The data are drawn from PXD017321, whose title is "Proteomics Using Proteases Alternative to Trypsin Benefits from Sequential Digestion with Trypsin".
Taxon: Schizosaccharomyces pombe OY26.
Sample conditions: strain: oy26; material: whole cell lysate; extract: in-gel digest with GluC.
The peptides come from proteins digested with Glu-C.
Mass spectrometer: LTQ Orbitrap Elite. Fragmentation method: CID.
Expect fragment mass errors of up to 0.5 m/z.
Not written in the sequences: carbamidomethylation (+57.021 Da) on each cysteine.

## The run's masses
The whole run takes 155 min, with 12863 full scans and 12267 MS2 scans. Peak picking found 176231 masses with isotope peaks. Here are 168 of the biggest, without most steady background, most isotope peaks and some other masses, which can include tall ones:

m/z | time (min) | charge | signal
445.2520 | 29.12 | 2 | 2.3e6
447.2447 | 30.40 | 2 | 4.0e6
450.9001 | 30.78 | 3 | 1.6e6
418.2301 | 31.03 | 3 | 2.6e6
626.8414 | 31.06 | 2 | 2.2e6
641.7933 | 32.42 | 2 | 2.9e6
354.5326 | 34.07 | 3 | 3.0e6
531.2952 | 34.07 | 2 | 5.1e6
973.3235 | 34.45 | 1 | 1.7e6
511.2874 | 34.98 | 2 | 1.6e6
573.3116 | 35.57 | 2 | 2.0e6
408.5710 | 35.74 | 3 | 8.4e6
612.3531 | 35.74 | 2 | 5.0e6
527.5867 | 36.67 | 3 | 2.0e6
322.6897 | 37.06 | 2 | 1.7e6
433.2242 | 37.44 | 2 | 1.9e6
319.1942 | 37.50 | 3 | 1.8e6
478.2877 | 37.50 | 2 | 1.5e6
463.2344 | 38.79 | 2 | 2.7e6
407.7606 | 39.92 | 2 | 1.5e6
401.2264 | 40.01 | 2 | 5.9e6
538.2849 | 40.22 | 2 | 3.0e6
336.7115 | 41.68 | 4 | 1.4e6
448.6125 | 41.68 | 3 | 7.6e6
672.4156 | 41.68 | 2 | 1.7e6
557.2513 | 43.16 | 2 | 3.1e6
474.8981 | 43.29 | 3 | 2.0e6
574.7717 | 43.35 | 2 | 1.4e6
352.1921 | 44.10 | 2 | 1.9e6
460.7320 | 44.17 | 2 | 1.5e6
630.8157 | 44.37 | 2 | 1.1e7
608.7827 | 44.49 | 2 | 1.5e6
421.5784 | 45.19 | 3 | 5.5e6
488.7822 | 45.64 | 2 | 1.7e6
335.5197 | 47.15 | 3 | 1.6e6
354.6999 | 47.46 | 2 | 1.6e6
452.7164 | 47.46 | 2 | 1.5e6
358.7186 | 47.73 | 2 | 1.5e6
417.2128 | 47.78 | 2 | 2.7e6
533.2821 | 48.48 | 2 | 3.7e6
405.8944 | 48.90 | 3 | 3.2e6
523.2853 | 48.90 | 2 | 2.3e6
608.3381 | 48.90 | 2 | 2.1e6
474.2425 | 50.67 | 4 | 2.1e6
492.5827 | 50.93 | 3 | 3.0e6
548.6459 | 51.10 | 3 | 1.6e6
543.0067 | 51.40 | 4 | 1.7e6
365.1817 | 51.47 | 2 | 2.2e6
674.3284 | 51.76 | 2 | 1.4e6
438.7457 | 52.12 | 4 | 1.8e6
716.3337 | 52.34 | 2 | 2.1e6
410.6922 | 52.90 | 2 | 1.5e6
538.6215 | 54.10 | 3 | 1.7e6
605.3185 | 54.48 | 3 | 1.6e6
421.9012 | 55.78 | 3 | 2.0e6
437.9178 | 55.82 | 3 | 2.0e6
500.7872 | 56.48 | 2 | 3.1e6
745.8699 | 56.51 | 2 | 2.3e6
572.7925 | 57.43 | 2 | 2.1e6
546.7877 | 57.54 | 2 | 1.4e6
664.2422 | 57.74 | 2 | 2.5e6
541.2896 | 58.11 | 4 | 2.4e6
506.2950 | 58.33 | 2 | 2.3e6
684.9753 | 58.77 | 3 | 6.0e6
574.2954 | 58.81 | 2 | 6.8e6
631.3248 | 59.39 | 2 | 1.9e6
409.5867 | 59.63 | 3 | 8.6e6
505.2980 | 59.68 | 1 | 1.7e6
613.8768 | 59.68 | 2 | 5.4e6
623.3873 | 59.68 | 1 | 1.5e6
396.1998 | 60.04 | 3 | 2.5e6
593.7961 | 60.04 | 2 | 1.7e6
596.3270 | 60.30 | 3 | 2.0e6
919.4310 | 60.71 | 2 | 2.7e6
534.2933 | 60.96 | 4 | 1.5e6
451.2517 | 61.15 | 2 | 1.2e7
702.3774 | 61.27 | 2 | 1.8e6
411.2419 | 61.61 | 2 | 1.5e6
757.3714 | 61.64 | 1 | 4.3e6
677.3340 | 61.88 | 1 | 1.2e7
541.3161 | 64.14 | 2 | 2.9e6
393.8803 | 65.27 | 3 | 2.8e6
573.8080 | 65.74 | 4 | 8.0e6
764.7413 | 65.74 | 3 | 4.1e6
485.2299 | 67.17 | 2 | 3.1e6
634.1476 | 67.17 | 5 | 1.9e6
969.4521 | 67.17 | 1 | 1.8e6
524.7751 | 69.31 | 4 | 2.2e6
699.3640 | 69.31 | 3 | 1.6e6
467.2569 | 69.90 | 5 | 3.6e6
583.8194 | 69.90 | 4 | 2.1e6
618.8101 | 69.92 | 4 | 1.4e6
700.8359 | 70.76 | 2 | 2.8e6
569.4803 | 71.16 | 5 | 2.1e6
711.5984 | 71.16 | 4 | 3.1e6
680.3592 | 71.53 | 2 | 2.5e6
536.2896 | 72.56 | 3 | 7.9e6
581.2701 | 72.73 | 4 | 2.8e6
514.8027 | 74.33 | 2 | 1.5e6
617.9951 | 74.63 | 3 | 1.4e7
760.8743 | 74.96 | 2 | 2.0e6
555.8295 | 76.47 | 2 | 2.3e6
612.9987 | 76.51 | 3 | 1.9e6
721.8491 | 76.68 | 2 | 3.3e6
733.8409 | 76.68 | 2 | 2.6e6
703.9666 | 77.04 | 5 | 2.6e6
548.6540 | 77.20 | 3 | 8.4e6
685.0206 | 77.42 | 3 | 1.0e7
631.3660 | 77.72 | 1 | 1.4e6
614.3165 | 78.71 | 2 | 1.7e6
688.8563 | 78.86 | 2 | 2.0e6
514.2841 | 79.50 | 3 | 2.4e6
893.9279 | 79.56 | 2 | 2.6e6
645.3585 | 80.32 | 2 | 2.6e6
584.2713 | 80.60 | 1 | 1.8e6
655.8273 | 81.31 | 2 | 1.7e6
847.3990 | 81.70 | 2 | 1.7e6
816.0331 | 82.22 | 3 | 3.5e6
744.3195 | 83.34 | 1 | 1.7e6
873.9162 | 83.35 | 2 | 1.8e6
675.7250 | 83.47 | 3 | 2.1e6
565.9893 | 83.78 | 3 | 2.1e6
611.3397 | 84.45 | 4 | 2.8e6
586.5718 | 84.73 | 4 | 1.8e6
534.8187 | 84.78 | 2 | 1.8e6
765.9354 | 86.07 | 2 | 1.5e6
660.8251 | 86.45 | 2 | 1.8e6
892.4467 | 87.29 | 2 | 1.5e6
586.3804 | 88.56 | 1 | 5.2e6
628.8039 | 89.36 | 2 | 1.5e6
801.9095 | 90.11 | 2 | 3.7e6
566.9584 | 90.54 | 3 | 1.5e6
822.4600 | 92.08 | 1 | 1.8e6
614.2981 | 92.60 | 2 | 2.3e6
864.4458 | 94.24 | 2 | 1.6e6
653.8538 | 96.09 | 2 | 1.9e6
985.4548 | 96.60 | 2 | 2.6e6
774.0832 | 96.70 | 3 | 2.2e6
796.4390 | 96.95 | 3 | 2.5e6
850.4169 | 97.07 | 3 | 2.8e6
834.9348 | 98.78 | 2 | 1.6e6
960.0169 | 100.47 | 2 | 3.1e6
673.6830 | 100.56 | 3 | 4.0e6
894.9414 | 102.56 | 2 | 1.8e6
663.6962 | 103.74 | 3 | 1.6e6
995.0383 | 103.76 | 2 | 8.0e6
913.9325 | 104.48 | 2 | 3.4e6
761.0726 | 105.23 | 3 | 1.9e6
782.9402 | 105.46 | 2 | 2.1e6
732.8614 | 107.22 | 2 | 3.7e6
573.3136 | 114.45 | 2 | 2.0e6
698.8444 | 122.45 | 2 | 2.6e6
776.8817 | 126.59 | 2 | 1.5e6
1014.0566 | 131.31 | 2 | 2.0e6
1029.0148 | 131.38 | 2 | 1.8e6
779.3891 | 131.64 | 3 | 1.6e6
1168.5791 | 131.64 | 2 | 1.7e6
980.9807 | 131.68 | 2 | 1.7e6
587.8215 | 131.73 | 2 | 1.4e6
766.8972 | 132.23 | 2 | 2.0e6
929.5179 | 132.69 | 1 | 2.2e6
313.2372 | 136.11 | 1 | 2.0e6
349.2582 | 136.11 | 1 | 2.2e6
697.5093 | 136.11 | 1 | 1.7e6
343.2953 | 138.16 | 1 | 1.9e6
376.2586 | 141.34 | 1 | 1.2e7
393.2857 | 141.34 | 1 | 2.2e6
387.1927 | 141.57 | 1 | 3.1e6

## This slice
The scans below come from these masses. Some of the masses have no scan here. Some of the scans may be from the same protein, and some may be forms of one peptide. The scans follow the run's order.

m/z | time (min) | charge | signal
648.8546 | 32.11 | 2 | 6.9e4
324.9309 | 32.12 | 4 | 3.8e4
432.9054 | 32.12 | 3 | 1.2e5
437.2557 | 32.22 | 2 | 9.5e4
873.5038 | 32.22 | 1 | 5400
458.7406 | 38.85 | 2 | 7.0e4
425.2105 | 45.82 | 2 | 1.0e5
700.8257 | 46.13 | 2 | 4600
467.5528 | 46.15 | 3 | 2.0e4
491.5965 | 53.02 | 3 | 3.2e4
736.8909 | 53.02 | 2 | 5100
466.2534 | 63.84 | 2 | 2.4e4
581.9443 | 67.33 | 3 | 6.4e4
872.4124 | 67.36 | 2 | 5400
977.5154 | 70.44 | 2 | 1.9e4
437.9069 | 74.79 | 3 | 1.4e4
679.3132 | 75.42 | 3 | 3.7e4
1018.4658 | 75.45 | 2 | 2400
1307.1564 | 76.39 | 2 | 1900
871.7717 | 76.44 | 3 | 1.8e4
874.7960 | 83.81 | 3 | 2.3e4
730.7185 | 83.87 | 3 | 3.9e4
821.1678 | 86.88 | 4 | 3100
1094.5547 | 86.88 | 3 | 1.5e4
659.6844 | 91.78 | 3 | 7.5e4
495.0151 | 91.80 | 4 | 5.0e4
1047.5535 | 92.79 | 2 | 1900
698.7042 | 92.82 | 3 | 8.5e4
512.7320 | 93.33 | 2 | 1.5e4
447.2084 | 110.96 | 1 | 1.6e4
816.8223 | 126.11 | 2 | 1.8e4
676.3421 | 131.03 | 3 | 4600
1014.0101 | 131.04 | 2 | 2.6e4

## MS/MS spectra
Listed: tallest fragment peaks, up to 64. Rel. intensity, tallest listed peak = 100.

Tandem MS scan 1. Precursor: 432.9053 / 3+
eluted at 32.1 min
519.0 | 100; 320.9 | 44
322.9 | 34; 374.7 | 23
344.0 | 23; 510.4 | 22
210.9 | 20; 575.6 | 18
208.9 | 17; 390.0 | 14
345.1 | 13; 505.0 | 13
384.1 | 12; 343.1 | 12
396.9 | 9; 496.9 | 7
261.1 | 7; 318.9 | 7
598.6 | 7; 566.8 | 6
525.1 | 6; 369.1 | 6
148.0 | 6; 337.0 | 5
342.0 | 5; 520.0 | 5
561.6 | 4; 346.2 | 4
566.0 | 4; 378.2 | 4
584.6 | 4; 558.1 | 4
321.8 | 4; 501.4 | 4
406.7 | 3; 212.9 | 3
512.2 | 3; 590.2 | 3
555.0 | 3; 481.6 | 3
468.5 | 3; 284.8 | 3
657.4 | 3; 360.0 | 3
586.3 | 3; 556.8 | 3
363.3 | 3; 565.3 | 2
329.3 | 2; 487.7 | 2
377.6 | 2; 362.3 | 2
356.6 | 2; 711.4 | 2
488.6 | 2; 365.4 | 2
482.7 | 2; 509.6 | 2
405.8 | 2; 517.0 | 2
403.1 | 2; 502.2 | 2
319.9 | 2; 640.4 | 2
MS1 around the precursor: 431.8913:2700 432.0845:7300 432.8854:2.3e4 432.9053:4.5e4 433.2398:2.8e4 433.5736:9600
Interpretation: TSRIQAKNHLE
How sure: 99%
Peak assignments:
  519.0 b9 2+
  320.9 y5 2+
  575.6 b10 2+
  384.1 b10 3+ or b7-H2O 2+
  261.1 y2
  148.0 y1
  512.2 y4
  657.4 b6
  586.3 b5
  329.3 b6 2+

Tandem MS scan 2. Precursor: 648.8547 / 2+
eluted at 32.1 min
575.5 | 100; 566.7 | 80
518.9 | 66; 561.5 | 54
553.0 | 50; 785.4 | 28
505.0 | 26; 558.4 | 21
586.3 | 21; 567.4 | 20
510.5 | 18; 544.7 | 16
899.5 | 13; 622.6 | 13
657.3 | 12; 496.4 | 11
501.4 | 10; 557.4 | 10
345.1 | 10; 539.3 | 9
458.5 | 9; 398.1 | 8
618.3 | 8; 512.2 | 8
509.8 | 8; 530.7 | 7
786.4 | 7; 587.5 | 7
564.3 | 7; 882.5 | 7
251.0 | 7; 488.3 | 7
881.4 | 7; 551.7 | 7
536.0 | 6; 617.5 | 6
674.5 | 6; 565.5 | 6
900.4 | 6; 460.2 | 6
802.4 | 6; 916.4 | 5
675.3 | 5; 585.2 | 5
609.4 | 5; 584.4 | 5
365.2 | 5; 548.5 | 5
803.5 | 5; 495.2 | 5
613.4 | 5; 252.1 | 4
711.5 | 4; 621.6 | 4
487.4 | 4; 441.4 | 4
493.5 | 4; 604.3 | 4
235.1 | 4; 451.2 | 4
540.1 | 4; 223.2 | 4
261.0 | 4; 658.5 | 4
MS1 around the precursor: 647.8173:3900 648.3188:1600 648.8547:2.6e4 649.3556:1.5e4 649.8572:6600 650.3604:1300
Same neutral mass as scan 1, at another charge and at about the same time. The peaks in common include that scan's b5, b6, b9 2+, b10 2+, y2 and y4.
Interpretation: TSRIQAKNHLE
How sure: 99%
Peak assignments:
  575.5 b10 2+
  518.9 b9 2+
  785.4 b7
  586.3 b5
  899.5 b8
  657.3 b6
  345.1 b3
  398.1 y3
  512.2 y4
  786.4 b7 iso1
  587.5 b5 iso1
  882.5 b8-NH3
  881.4 b8-H2O
  900.4 b8 iso1
  495.2 y4-NH3
  261.0 y2

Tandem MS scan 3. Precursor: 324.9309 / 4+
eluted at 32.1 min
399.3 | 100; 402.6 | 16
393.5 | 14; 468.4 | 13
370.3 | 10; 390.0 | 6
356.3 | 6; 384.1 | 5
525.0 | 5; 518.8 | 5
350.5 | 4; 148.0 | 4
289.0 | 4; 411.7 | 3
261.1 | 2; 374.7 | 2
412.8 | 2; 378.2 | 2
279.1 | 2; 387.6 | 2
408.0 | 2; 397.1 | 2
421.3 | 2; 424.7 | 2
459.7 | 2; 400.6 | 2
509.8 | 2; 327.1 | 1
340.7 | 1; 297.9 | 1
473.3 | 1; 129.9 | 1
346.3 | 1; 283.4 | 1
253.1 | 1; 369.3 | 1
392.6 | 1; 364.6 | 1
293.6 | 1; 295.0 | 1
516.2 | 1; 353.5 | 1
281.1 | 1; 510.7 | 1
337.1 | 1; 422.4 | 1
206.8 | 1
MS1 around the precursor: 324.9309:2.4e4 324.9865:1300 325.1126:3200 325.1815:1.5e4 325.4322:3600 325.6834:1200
The same neutral mass as scan 1, at another charge and at about the same time. The peaks in common include that scan's b9 2+, y1 and y2.
Interpretation: TSRIQAKNHLE
How sure: 99%
Peak assignments:
  399.3 y10 3+
  393.5 b7 2+
  370.3 y9 3+
  356.3 y6 2+
  518.8 b9 2+
  148.0 y1
  261.1 y2

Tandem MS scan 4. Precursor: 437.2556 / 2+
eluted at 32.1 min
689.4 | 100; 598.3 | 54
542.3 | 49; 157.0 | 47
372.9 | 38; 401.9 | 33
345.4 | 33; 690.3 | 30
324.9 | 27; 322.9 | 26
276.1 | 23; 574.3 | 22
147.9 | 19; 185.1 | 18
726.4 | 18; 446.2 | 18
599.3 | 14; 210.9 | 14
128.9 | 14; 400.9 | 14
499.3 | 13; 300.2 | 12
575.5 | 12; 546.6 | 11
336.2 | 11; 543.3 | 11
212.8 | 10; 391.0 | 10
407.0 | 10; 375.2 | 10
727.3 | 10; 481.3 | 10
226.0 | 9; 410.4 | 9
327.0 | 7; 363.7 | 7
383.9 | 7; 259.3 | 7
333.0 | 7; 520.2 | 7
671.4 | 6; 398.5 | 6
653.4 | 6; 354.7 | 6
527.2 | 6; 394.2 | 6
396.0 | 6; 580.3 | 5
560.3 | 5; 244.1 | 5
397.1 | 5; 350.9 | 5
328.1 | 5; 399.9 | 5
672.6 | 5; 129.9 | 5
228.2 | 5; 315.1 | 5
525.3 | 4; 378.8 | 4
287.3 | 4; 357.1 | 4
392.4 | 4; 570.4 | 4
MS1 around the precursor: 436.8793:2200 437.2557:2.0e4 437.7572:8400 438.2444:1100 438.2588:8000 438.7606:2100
Interpretation: AIDKAVKE
How sure: 99%
Peak assignments:
  689.4 y6
  598.3 b6
  157.0 a2
  401.9 y7 2+
  345.4 y6 2+
  690.3 y6 iso1
  276.1 y2
  574.3 y5
  147.9 y1
  185.1 b2
  726.4 b7
  446.2 y4
  599.3 b6 iso1
  499.3 b5
  300.2 b3
  375.2 y3
  727.3 b7 iso1
  481.3 b5-H2O
  671.4 y6-H2O
  580.3 b6-H2O
  357.1 y3-H2O

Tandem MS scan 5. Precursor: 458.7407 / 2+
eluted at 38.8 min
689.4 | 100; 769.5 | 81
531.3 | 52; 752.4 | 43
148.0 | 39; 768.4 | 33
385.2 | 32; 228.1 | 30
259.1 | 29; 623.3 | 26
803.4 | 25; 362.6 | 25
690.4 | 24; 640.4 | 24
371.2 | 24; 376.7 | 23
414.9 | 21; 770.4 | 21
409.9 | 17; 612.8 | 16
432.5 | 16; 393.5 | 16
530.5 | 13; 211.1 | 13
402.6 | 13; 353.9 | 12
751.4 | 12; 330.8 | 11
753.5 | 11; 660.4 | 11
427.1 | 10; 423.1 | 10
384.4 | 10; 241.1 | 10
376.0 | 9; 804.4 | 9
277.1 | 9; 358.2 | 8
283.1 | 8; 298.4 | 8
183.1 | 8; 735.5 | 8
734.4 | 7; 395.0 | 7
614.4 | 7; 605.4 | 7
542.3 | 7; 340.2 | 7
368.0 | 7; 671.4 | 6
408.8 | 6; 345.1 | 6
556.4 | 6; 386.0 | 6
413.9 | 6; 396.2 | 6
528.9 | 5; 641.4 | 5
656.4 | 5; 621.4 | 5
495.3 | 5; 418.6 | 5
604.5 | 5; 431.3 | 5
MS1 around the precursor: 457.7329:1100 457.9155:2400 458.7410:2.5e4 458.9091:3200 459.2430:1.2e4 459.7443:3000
Interpretation: LNGKNIEE
How sure: 80%
Peak assignments:
  689.4 y6
  769.5 b7
  752.4 b7-NH3
  148.0 y1
  385.2 b7 2+ or a4
  228.1 b2
  259.1 y2-H2O
  623.3 b6-NH3
  803.4 y7
  690.4 y6 iso1
  640.4 b6
  770.4 b7 iso1
  211.1 b2-NH3
  751.4 b7-H2O
  753.5 b7-NH3 iso1
  804.4 y7 iso1
  277.1 y2
  614.4 y5-H2O
  671.4 y6-H2O
  641.4 b6 iso1

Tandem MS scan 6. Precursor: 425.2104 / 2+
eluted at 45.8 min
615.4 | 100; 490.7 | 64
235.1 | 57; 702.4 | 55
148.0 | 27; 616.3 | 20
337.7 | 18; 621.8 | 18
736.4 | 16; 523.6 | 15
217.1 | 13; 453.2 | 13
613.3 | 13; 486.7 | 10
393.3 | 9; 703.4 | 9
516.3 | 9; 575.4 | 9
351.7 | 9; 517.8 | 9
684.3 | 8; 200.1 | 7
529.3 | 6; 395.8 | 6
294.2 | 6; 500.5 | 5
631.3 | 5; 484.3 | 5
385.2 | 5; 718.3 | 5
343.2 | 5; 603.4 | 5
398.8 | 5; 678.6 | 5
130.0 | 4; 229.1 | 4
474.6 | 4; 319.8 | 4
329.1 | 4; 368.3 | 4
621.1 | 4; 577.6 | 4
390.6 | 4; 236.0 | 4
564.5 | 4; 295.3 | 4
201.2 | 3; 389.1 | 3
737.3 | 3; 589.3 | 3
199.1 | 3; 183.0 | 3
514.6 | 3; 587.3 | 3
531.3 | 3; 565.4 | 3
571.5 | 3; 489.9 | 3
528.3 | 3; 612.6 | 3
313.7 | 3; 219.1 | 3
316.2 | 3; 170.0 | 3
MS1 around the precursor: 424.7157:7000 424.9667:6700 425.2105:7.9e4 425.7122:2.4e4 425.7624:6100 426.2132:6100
Interpretation: IDRMVSE
How sure: 99%
Peak assignments:
  615.4 b5
  235.1 y2
  702.4 b6
  148.0 y1
  616.3 b5 iso1
  736.4 y6
  217.1 y2-H2O
  703.4 b6 iso1
  516.3 b4
  351.7 b6 2+
  684.3 b6-H2O
  385.2 b3
  718.3 y6-H2O
  229.1 b2
  737.3 y6 iso1
  587.3 a5
  316.2 y3-H2O

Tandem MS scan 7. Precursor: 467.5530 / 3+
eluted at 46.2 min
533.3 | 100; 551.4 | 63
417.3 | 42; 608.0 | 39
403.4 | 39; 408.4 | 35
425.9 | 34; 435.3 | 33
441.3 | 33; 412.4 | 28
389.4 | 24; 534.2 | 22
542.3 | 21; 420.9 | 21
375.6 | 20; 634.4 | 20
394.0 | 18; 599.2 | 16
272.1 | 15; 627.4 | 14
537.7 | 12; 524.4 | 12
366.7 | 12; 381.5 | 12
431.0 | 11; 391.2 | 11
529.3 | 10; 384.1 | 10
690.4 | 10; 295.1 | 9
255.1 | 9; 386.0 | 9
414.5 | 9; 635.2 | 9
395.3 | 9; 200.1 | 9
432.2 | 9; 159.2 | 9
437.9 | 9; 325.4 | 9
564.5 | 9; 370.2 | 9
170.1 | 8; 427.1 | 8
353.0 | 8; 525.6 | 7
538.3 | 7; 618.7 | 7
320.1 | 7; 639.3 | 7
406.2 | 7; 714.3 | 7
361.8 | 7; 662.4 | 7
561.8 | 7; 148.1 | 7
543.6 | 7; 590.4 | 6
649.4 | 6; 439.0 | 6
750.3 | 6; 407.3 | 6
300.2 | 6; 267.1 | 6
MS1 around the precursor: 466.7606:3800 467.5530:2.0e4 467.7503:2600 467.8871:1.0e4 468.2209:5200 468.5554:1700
Interpretation: WLDHNTTAAKDE
How sure: 99%
Peak assignments:
  533.3 y5
  551.4 y10 2+
  608.0 y11 2+
  534.2 y5 iso1
  634.4 y6
  272.1 a2
  627.4 b11 2+
  391.2 y3
  384.1 b6 2+
  635.2 y6 iso1
  148.1 y1
  750.3 b6-NH3
  300.2 b2
  267.1 y5 2+

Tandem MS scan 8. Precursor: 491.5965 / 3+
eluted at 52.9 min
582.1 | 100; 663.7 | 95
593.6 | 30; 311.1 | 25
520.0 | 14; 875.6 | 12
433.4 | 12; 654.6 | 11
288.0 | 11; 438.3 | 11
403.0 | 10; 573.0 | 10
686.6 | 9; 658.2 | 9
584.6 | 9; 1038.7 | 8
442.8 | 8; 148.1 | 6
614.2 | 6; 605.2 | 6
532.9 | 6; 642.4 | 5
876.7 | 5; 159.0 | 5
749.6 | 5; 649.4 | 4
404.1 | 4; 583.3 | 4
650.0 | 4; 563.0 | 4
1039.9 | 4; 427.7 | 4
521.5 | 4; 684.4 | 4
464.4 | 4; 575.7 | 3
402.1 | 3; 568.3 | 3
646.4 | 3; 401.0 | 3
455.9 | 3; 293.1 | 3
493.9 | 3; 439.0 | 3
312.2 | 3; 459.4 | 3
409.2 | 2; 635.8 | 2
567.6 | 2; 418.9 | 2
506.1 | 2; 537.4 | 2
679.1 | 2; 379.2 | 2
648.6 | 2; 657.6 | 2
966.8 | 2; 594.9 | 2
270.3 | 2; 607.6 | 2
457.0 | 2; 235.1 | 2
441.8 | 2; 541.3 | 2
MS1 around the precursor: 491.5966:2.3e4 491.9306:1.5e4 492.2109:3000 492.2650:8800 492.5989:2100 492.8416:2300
Interpretation: TGEPRTPKPVVYE
How sure: 95%
Peak assignments:
  582.1 b11 2+
  663.7 b12 2+
  593.6 y10 2+
  311.1 y2
  288.0 b3
  573.0 b11-H2O 2+
  686.6 y12 2+
  658.2 y11 2+
  584.6 y10-H2O 2+
  148.1 y1
  642.4 b6
  159.0 b2
  293.1 y2-H2O
  541.3 b5

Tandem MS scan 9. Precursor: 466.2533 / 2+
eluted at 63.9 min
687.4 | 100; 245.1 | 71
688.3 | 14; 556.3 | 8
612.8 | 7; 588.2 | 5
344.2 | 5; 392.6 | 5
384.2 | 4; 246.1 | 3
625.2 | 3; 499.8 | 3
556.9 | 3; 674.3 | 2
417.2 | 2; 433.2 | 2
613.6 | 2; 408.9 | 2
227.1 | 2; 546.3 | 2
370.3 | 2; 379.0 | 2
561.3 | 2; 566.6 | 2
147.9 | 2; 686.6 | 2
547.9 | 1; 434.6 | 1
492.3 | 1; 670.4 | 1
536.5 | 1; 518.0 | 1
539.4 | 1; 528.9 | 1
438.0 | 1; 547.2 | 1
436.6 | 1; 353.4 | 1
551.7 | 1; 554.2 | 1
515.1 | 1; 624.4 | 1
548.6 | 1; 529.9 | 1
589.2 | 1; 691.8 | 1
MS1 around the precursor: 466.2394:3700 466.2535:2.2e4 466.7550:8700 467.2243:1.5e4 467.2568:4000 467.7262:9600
Interpretation: RFLGNVPE
How sure: 99%
Peak assignments:
  687.4 b6
  245.1 y2
  688.3 b6 iso1
  588.2 b5
  392.6 b7 2+
  417.2 b3
  589.2 b5 iso1

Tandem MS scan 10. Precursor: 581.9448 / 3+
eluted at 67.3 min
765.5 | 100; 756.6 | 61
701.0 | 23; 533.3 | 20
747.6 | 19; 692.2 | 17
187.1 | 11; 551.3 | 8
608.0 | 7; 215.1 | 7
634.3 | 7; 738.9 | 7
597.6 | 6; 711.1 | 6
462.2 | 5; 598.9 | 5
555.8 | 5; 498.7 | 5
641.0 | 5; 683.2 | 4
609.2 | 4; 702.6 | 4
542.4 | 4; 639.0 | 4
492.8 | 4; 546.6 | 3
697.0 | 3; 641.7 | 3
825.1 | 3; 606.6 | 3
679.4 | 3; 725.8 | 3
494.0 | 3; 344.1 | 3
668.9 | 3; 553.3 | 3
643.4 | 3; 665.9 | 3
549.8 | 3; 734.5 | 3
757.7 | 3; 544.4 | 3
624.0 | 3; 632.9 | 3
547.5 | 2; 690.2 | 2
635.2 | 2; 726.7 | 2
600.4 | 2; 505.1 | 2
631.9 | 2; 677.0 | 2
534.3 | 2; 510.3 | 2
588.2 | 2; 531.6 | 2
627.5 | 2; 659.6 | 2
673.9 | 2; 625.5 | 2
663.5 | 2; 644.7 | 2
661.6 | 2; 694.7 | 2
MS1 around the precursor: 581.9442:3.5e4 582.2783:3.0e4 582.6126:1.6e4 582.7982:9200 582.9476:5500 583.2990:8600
Relative to scan 7, the neutral mass is about 343.18 Da heavier. The peaks in common include that scan's y5, y6 and y10 2+. Moved by the same mass: that scan's b2 to 643.4 (b5 here).
Interpretation: TIEWLDHNTTAAKDE
How sure: 99%
Peak assignments:
  765.5 y13 2+
  756.6 y13-H2O 2+
  701.0 y12 2+
  533.3 y5
  692.2 y12-H2O 2+ or y12-NH3 2+
  187.1 a2
  551.3 y10 2+
  215.1 b2
  634.3 y6
  462.2 y4
  344.1 b3
  643.4 b5
  635.2 y6 iso1
  534.3 y5 iso1

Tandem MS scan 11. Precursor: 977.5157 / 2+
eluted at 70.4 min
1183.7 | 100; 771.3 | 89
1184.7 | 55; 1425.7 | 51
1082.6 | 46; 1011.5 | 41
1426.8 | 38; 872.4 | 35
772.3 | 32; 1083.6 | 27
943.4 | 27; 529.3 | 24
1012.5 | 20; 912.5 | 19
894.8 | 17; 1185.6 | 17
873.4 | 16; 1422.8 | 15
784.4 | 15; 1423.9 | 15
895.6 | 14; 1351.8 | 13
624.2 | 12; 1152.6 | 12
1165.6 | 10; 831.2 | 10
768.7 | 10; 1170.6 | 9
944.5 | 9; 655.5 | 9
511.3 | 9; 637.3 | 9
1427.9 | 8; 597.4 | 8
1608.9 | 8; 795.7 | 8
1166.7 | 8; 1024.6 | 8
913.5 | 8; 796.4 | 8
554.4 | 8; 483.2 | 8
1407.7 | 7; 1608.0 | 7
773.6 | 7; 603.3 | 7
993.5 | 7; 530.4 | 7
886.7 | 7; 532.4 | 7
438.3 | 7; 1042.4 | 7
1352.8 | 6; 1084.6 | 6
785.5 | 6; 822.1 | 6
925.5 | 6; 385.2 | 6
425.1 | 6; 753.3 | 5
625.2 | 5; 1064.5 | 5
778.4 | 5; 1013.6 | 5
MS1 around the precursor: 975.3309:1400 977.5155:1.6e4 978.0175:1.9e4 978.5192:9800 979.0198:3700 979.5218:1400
Interpretation: KLSTVPSAGAVATPAAGGAAGAE
How sure: 90%
Peak assignments:
  1183.7 b13
  771.3 y10
  1184.7 b13 iso1
  1425.7 y18
  1082.6 b12
  1011.5 b11
  1426.8 y18 iso1
  872.4 y11
  772.3 y10 iso1
  1083.6 b12 iso1
  943.4 y12
  529.3 b5
  1012.5 b11 iso1
  912.5 b10
  873.4 y11 iso1
  1422.8 b16
  784.4 b8
  1423.9 b16 iso1
  1351.8 b15
  1152.6 y15-H2O
  1165.6 b13-H2O
  1170.6 y15
  944.5 y12 iso1
  511.3 b5-H2O
  1608.9 b19 iso1
  1024.6 y13-H2O
  913.5 b10 iso1
  1407.7 y18-H2O
  1608.0 b19
  603.3 y8
  993.5 b11-H2O
  530.4 b5 iso1
  532.4 y7
  1352.8 b15 iso1
  785.5 b8 iso1
  925.5 y12-H2O
  753.3 y10-H2O
  1064.5 b12-H2O

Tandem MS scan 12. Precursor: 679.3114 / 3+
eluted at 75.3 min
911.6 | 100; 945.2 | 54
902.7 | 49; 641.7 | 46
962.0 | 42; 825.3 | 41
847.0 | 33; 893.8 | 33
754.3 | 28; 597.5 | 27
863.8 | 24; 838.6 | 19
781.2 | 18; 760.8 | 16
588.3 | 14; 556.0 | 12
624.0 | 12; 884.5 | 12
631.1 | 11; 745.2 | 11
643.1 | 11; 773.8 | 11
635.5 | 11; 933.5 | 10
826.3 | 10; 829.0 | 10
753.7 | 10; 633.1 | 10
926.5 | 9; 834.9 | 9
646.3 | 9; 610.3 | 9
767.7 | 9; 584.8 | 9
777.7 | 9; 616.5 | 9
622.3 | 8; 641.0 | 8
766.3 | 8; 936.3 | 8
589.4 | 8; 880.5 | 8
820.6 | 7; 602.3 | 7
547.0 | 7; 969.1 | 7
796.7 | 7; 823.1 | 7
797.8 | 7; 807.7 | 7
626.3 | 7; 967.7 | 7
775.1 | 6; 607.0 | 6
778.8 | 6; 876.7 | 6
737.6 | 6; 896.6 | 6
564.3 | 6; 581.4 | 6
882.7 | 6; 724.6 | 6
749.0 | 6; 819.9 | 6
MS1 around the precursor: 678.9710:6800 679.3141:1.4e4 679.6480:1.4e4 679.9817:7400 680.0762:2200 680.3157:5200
Against scan 10, the neutral mass is about 292.10 Da heavier. Shifted by that mass, divided by the ion's charge: scan 10's y4 to 754.3 (y6 here), y5 to 825.3 (y7 here), y6 to 926.5 (y8 here), y12 2+ to 847.0 (y14 2+ here), y13 2+ to 911.6 (y15 2+ here).
Interpretation: TIEWLDHNTTAAKDEYE
How sure: 99%
Peak assignments:
  911.6 y15 2+
  945.2 b16 2+
  641.7 b11 2+
  825.3 y7
  847.0 y14 2+
  754.3 y6
  556.0 b9 2+
  826.3 y7 iso1
  926.5 y8

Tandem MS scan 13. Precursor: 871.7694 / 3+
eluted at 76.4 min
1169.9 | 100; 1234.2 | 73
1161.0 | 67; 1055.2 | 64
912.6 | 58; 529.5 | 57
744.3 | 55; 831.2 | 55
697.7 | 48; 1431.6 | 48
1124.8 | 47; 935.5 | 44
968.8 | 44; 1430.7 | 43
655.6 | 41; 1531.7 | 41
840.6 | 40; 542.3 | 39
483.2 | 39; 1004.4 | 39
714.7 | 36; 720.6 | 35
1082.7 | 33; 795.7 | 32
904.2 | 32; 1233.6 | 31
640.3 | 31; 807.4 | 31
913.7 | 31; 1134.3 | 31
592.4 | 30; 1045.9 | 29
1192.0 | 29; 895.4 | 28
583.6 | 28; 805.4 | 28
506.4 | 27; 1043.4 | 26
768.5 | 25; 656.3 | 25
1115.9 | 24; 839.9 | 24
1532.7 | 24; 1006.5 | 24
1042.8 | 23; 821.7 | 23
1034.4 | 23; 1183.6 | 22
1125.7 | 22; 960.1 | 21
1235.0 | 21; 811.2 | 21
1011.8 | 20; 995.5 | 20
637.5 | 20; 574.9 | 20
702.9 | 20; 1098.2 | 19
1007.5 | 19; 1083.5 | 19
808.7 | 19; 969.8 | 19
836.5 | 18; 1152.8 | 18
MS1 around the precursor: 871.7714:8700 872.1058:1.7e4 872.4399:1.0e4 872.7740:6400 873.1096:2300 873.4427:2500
Compared with scan 11, this peptide measures about 659.27 Da heavier. Recurring here: that scan's b5, b10, b12 and b13. Shifted by that mass: that scan's y10 to 1430.7 (y17 here), y11 to 1531.7 (y18 here).
Interpretation: KLSTVPSAGAVATPAAGGAAGAEATSAAEE
How sure: 99%
Peak assignments:
  912.6 b10
  529.5 b5
  831.2 b20-H2O 2+
  935.5 y10
  968.8 b23 2+
  1430.7 y17
  1531.7 y18
  1004.4 b24 2+
  1082.7 b12
  904.2 b22 2+
  1233.6 b29 2+
  807.4 y8
  913.7 b10 iso1
  592.4 b13 2+
  506.4 y5 or b11 2+
  839.9 b20 2+
  1532.7 y18 iso1
  1006.5 y11
  1183.6 b13
  702.9 b16-H2O 2+
  1098.2 b26 2+
  1007.5 y11 iso1
  1083.5 b12 iso1

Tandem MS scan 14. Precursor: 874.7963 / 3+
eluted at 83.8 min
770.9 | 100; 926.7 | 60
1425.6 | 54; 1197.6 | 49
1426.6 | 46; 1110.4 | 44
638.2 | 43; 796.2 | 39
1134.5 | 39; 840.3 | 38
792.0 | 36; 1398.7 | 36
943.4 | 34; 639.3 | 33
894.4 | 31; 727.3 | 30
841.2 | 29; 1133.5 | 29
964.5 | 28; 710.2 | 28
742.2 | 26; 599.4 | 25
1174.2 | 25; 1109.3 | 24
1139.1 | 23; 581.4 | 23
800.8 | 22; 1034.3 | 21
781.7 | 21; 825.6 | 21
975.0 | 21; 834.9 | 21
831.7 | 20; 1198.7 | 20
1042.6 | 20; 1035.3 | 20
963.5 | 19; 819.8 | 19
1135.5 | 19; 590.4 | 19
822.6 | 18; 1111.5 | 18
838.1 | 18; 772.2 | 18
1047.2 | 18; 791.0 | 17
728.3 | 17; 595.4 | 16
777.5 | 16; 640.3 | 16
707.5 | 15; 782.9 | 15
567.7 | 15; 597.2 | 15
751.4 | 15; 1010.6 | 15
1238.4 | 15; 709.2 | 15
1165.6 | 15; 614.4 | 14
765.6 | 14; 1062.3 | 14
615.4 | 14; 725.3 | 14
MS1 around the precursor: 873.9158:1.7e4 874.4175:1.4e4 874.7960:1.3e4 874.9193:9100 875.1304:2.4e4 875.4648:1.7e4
Relative to scan 11, this peptide measures about 668.35 Da heavier. Recurring here: scan 11's y12 and y18. Moved by the same mass: that scan's b5 to 1197.6 (b12 here).
Interpretation: LIAAGNEKLSTVPSAGAVATPAAGGAAGAE
How sure: 90%
Peak assignments:
  926.7 b20 2+
  1425.6 y18
  1197.6 b12
  1426.6 y18 iso1
  840.3 b18 2+
  943.4 y12
  599.4 b12 2+
  1174.2 b27 2+
  975.0 b21 2+
  1042.6 y13
  791.0 b17 2+
  1010.6 b22 2+
  1238.4 b29 2+

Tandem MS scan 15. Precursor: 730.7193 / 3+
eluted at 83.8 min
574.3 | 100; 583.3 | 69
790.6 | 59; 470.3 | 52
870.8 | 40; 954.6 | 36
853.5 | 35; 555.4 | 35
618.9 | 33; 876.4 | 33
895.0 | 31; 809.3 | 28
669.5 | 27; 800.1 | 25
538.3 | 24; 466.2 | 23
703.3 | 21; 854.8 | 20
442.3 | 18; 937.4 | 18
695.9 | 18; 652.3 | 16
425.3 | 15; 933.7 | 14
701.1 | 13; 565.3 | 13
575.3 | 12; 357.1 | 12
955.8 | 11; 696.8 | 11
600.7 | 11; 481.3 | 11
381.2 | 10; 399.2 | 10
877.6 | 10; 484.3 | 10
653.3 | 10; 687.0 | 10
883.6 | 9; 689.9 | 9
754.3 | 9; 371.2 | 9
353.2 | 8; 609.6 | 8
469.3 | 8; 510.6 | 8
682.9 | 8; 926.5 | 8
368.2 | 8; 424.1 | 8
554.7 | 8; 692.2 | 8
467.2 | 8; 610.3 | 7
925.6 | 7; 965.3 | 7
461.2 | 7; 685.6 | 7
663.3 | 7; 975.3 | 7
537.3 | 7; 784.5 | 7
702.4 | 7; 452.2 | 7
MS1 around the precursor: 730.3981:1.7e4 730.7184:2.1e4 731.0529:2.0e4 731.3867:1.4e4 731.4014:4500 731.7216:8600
Interpretation: LDNLKGLVTPTTFSEPSQRS
How sure: 90%
Peak assignments:
  574.3 y5
  954.6 b9
  853.5 b8
  618.9 y11 2+
  809.3 b15 2+
  669.5 y12 2+
  703.3 y6
  937.4 y8
  701.1 b13 2+
  575.3 y5 iso1
  965.3 b18 2+

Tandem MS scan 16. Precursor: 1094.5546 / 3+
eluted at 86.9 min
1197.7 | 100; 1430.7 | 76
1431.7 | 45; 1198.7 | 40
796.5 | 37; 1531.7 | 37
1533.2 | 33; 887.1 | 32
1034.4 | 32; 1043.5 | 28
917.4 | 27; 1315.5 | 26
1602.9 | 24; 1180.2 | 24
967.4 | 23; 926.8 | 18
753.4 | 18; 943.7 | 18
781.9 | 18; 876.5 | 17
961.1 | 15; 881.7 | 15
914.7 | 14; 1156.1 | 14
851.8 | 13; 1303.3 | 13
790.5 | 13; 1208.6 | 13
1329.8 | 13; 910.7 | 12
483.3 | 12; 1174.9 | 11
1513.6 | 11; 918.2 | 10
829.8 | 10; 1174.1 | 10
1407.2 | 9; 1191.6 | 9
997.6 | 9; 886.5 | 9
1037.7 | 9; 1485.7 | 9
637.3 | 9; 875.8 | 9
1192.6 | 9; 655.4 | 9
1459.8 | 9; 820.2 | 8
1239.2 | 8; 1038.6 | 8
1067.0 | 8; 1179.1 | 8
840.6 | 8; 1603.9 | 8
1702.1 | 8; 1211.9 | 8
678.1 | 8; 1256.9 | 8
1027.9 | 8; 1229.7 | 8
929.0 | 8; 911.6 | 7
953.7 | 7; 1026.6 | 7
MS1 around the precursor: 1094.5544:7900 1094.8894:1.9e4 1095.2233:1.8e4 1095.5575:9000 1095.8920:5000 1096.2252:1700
Relative to scan 14, this peptide measures about 659.27 Da heavier. Shared peaks include scan 14's b12, b18 2+, b20 2+ and b27 2+. Shifted by that mass: scan 14's y12 to 1602.9 (y19 here).
Interpretation: LIAAGNEKLSTVPSAGAVATPAAGGAAGAEATSAAEE
How sure: 90%
Peak assignments:
  1197.7 b12
  1430.7 y17
  1431.7 y17 iso1
  1198.7 b12 iso1
  1531.7 y18
  917.4 y10-H2O or b20-H2O 2+
  1315.5 y16-H2O
  1602.9 y19
  926.8 b20 2+
  876.5 b19 2+
  910.7 b9
  1174.1 b27 2+
  1191.6 y14
  997.6 b10
  1192.6 y14 iso1
  840.6 b18 2+
  1603.9 y19 iso1
  678.1 y7
  911.6 b9 iso1

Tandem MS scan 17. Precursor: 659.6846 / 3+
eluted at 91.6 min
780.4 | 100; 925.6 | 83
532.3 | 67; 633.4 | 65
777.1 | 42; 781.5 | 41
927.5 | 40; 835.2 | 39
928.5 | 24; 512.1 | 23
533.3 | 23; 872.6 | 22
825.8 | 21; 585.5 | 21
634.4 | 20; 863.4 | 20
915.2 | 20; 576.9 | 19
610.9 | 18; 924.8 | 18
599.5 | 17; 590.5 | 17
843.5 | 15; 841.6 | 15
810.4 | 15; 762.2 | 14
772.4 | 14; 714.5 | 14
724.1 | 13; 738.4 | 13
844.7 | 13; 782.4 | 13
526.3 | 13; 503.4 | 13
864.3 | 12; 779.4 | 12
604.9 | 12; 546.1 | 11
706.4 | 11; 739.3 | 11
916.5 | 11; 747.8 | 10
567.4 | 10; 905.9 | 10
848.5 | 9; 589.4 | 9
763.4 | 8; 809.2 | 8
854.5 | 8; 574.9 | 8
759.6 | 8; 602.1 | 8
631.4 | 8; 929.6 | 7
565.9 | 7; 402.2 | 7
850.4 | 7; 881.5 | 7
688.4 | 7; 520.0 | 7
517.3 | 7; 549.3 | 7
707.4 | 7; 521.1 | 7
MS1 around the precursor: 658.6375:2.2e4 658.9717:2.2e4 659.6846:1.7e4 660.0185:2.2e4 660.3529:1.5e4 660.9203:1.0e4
Interpretation: KYQTGKSAWFFTPLRF
How sure: 99%
Peak assignments:
  780.4 y6
  532.3 y4
  633.4 y5
  781.5 y6 iso1
  927.5 y7
  928.5 y7 iso1
  533.3 y4 iso1
  634.4 y5 iso1
  599.5 b10 2+
  843.5 y14 2+
  779.4 y13 2+
  706.4 b6
  402.2 b3-H2O
  688.4 b6-H2O

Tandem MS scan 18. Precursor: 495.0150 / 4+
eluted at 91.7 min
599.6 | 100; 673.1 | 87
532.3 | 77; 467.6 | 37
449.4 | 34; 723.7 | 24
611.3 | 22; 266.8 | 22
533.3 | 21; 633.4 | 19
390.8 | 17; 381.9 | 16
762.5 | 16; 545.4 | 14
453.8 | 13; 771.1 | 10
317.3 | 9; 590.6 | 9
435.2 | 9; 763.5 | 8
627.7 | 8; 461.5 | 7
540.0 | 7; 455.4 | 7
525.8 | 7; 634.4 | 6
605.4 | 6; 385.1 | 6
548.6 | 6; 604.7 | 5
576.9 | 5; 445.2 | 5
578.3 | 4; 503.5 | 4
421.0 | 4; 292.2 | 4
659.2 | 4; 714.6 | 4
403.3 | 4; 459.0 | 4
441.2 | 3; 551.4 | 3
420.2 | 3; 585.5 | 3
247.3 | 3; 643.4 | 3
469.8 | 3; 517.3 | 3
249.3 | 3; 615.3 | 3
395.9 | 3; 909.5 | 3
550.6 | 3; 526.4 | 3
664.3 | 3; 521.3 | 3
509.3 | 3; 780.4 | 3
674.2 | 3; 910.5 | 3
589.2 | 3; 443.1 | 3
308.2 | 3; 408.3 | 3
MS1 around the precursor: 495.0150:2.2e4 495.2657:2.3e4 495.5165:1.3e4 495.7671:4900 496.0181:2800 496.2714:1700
Same neutral mass as scan 17, in a different charge state and at about the same time. The peaks in common include that scan's b10 2+, y4, y5 and y6.
Interpretation: KYQTGKSAWFFTPLRF
How sure: 99%
Peak assignments:
  599.6 b10 2+
  673.1 b11 2+
  532.3 y4
  467.6 y11 3+
  449.4 b11 3+
  723.7 b12 2+
  266.8 y4 2+
  533.3 y4 iso1
  633.4 y5
  390.8 y6 2+
  762.5 y6-H2O
  317.3 y5 2+
  590.6 b10-H2O 2+
  435.2 y3
  763.5 y6-H2O iso1
  525.8 b9 2+
  634.4 y5 iso1
  578.3 b5
  292.2 b2
  420.2 b3
  615.3 y5-H2O
  909.5 y7-H2O
  521.3 b4
  780.4 y6

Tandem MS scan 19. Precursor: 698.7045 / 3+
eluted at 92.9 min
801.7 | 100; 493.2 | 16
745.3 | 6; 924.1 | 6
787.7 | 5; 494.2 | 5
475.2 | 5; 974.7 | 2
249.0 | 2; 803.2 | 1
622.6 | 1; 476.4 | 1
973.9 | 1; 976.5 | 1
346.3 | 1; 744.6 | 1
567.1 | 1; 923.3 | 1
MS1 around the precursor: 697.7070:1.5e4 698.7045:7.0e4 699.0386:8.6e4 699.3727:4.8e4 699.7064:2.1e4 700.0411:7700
Interpretation: SRPGLASGHIPTSINIPFTE
How sure: 90%
Peak assignments:
  801.7 b16 2+
  493.2 y4
  745.3 b15 2+
  475.2 y4-H2O
  976.5 b10

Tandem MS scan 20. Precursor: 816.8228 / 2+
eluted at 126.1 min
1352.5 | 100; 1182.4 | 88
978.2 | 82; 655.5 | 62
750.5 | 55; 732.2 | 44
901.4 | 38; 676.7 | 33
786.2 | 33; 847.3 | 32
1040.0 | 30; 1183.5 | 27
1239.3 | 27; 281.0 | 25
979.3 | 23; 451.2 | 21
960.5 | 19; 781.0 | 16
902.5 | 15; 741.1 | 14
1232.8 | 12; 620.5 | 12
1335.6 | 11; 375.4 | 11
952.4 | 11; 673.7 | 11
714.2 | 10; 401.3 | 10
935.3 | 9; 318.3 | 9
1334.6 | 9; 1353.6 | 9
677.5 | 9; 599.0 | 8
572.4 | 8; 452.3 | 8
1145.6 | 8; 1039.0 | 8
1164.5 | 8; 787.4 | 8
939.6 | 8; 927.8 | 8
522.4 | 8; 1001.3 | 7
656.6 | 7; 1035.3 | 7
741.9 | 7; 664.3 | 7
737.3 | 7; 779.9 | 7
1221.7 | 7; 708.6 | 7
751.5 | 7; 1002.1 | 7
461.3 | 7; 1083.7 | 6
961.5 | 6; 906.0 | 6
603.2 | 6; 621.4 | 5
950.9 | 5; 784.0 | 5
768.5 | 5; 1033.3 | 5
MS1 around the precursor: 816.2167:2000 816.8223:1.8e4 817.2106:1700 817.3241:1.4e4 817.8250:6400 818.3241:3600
Interpretation: AAEESDEDMGFGLFD
How sure: 99%
Peak assignments:
  1352.5 b13
  1182.4 b11
  978.2 b9
  655.5 y6
  732.2 b7
  901.4 y8
  786.2 y7
  847.3 b8
  1183.5 b11 iso1
  1239.3 b12
  281.0 y2
  979.3 b9 iso1
  451.2 y4
  902.5 y8 iso1
  714.2 b7-H2O
  401.3 b4
  1334.6 b13-H2O
  1353.6 b13 iso1
  452.3 y4 iso1
  1145.6 y10
  1164.5 b11-H2O
  787.4 y7 iso1
  656.6 y6 iso1
  1035.3 b10
  603.2 b6
  768.5 y7-H2O

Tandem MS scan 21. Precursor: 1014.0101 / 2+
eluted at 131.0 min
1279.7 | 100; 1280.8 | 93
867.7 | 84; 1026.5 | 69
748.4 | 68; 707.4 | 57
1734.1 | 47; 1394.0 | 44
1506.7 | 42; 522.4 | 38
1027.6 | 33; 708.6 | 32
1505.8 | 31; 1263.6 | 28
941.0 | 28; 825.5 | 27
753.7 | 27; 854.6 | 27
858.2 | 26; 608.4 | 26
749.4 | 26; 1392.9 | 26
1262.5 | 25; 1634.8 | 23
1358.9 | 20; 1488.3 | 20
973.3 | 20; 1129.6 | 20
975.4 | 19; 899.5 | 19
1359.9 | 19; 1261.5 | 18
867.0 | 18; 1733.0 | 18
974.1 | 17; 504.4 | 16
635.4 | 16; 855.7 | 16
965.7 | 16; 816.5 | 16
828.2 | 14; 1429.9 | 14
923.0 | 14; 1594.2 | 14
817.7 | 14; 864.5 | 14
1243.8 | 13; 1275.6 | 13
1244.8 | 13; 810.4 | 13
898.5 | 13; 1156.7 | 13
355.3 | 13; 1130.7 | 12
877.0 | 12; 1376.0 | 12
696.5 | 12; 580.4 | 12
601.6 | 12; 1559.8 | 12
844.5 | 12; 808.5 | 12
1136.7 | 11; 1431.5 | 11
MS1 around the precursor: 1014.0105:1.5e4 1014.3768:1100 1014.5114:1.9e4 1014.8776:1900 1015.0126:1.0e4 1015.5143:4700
Interpretation: VFSTYADNQPGVLIQVFE
How sure: 99%
Peak assignments:
  1279.7 b12
  1280.8 b12 iso1
  1026.5 b9
  748.4 y6
  522.4 y4
  1027.6 b9 iso1
  1505.8 b14
  749.4 y6 iso1
  1392.9 b13
  1358.9 y12
  1129.6 y10
  1359.9 y12 iso1
  1261.5 b12-H2O
  1733.0 b16
  504.4 y4-H2O
  635.4 y5
  1429.9 y13
  1243.8 y11
  1244.8 y11 iso1
  898.5 b8
  1130.7 y10 iso1
  580.4 b5-H2O

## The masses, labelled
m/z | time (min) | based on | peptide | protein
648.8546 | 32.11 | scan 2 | TSRIQAKNHLE | ssa1
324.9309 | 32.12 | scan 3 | TSRIQAKNHLE | ssa1
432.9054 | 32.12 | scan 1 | TSRIQAKNHLE | ssa1
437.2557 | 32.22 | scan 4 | AIDKAVKE | ssa1
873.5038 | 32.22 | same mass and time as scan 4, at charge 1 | AIDKAVKE | ssa1
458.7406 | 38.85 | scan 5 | LNGKNIEE (uncertain) | rpp202, if the peptide is right
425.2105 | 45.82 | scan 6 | IDRMVSE | ssa1
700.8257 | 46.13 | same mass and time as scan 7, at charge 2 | WLDHNTTAAKDE | ssa1
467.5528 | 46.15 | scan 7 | WLDHNTTAAKDE | ssa1
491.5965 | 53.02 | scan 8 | TGEPRTPKPVVYE | tum1
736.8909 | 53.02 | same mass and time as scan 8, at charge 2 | TGEPRTPKPVVYE | tum1
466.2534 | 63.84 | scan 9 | RFLGNVPE | tum1
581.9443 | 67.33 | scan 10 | TIEWLDHNTTAAKDE | ssa1
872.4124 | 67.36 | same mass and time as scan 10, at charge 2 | TIEWLDHNTTAAKDE | ssa1
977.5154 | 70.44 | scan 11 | KLSTVPSAGAVATPAAGGAAGAE | rpp202
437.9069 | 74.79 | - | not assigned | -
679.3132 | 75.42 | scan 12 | TIEWLDHNTTAAKDEYE | ssa1
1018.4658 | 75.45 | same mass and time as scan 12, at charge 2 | TIEWLDHNTTAAKDEYE | ssa1
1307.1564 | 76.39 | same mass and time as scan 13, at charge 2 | KLSTVPSAGAVATPAAGGAAGAEATSAAEE | rpp202
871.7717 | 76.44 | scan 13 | KLSTVPSAGAVATPAAGGAAGAEATSAAEE | rpp202
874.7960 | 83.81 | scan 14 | LIAAGNEKLSTVPSAGAVATPAAGGAAGAE | rpp202
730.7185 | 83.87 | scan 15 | LDNLKGLVTPTTFSEPSQRS | rpl2702
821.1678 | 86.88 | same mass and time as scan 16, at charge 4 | LIAAGNEKLSTVPSAGAVATPAAGGAAGAEATSAAEE | rpp202
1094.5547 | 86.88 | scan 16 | LIAAGNEKLSTVPSAGAVATPAAGGAAGAEATSAAEE | rpp202
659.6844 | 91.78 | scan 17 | KYQTGKSAWFFTPLRF | rpl2702
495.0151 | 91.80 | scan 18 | KYQTGKSAWFFTPLRF | rpl2702
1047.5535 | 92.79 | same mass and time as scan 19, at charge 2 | SRPGLASGHIPTSINIPFTE | tum1
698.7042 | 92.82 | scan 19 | SRPGLASGHIPTSINIPFTE | tum1
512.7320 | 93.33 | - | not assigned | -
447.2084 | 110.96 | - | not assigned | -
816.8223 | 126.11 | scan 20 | AAEESDEDMGFGLFD | rpp202
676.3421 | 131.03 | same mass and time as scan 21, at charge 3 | VFSTYADNQPGVLIQVFE | ssa1
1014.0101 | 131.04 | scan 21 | VFSTYADNQPGVLIQVFE | ssa1

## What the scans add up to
- Scans 1, 2, 3, 4, 6, 7, 10, 12 and 21: 7 peptides of Probable heat shock protein ssa1 (ssa1, Q10265). These scans cover residues 425-442, 513-519, 531-541 and 567-591 of its 644 residues.
- Scans 8, 9 and 19: 3 peptides of Probable 3-mercaptopyruvate sulfurtransferase (tum1, Q9USJ1). These scans cover residues 141-153 and 190-217 of its 298 residues.
- Scans 11, 13, 14, 16 and 20: 5 peptides of Large ribosomal subunit protein P2B (rpp202, P17478). These scans cover residues 54-90 and 96-110 of its 110 residues. Scan 5 may belong here too.
- Scans 15, 17 and 18: 2 peptides of Large ribosomal subunit protein eL27B (rpl2702, O74538). These scans cover residues 89-108 and 121-136 of its 136 residues.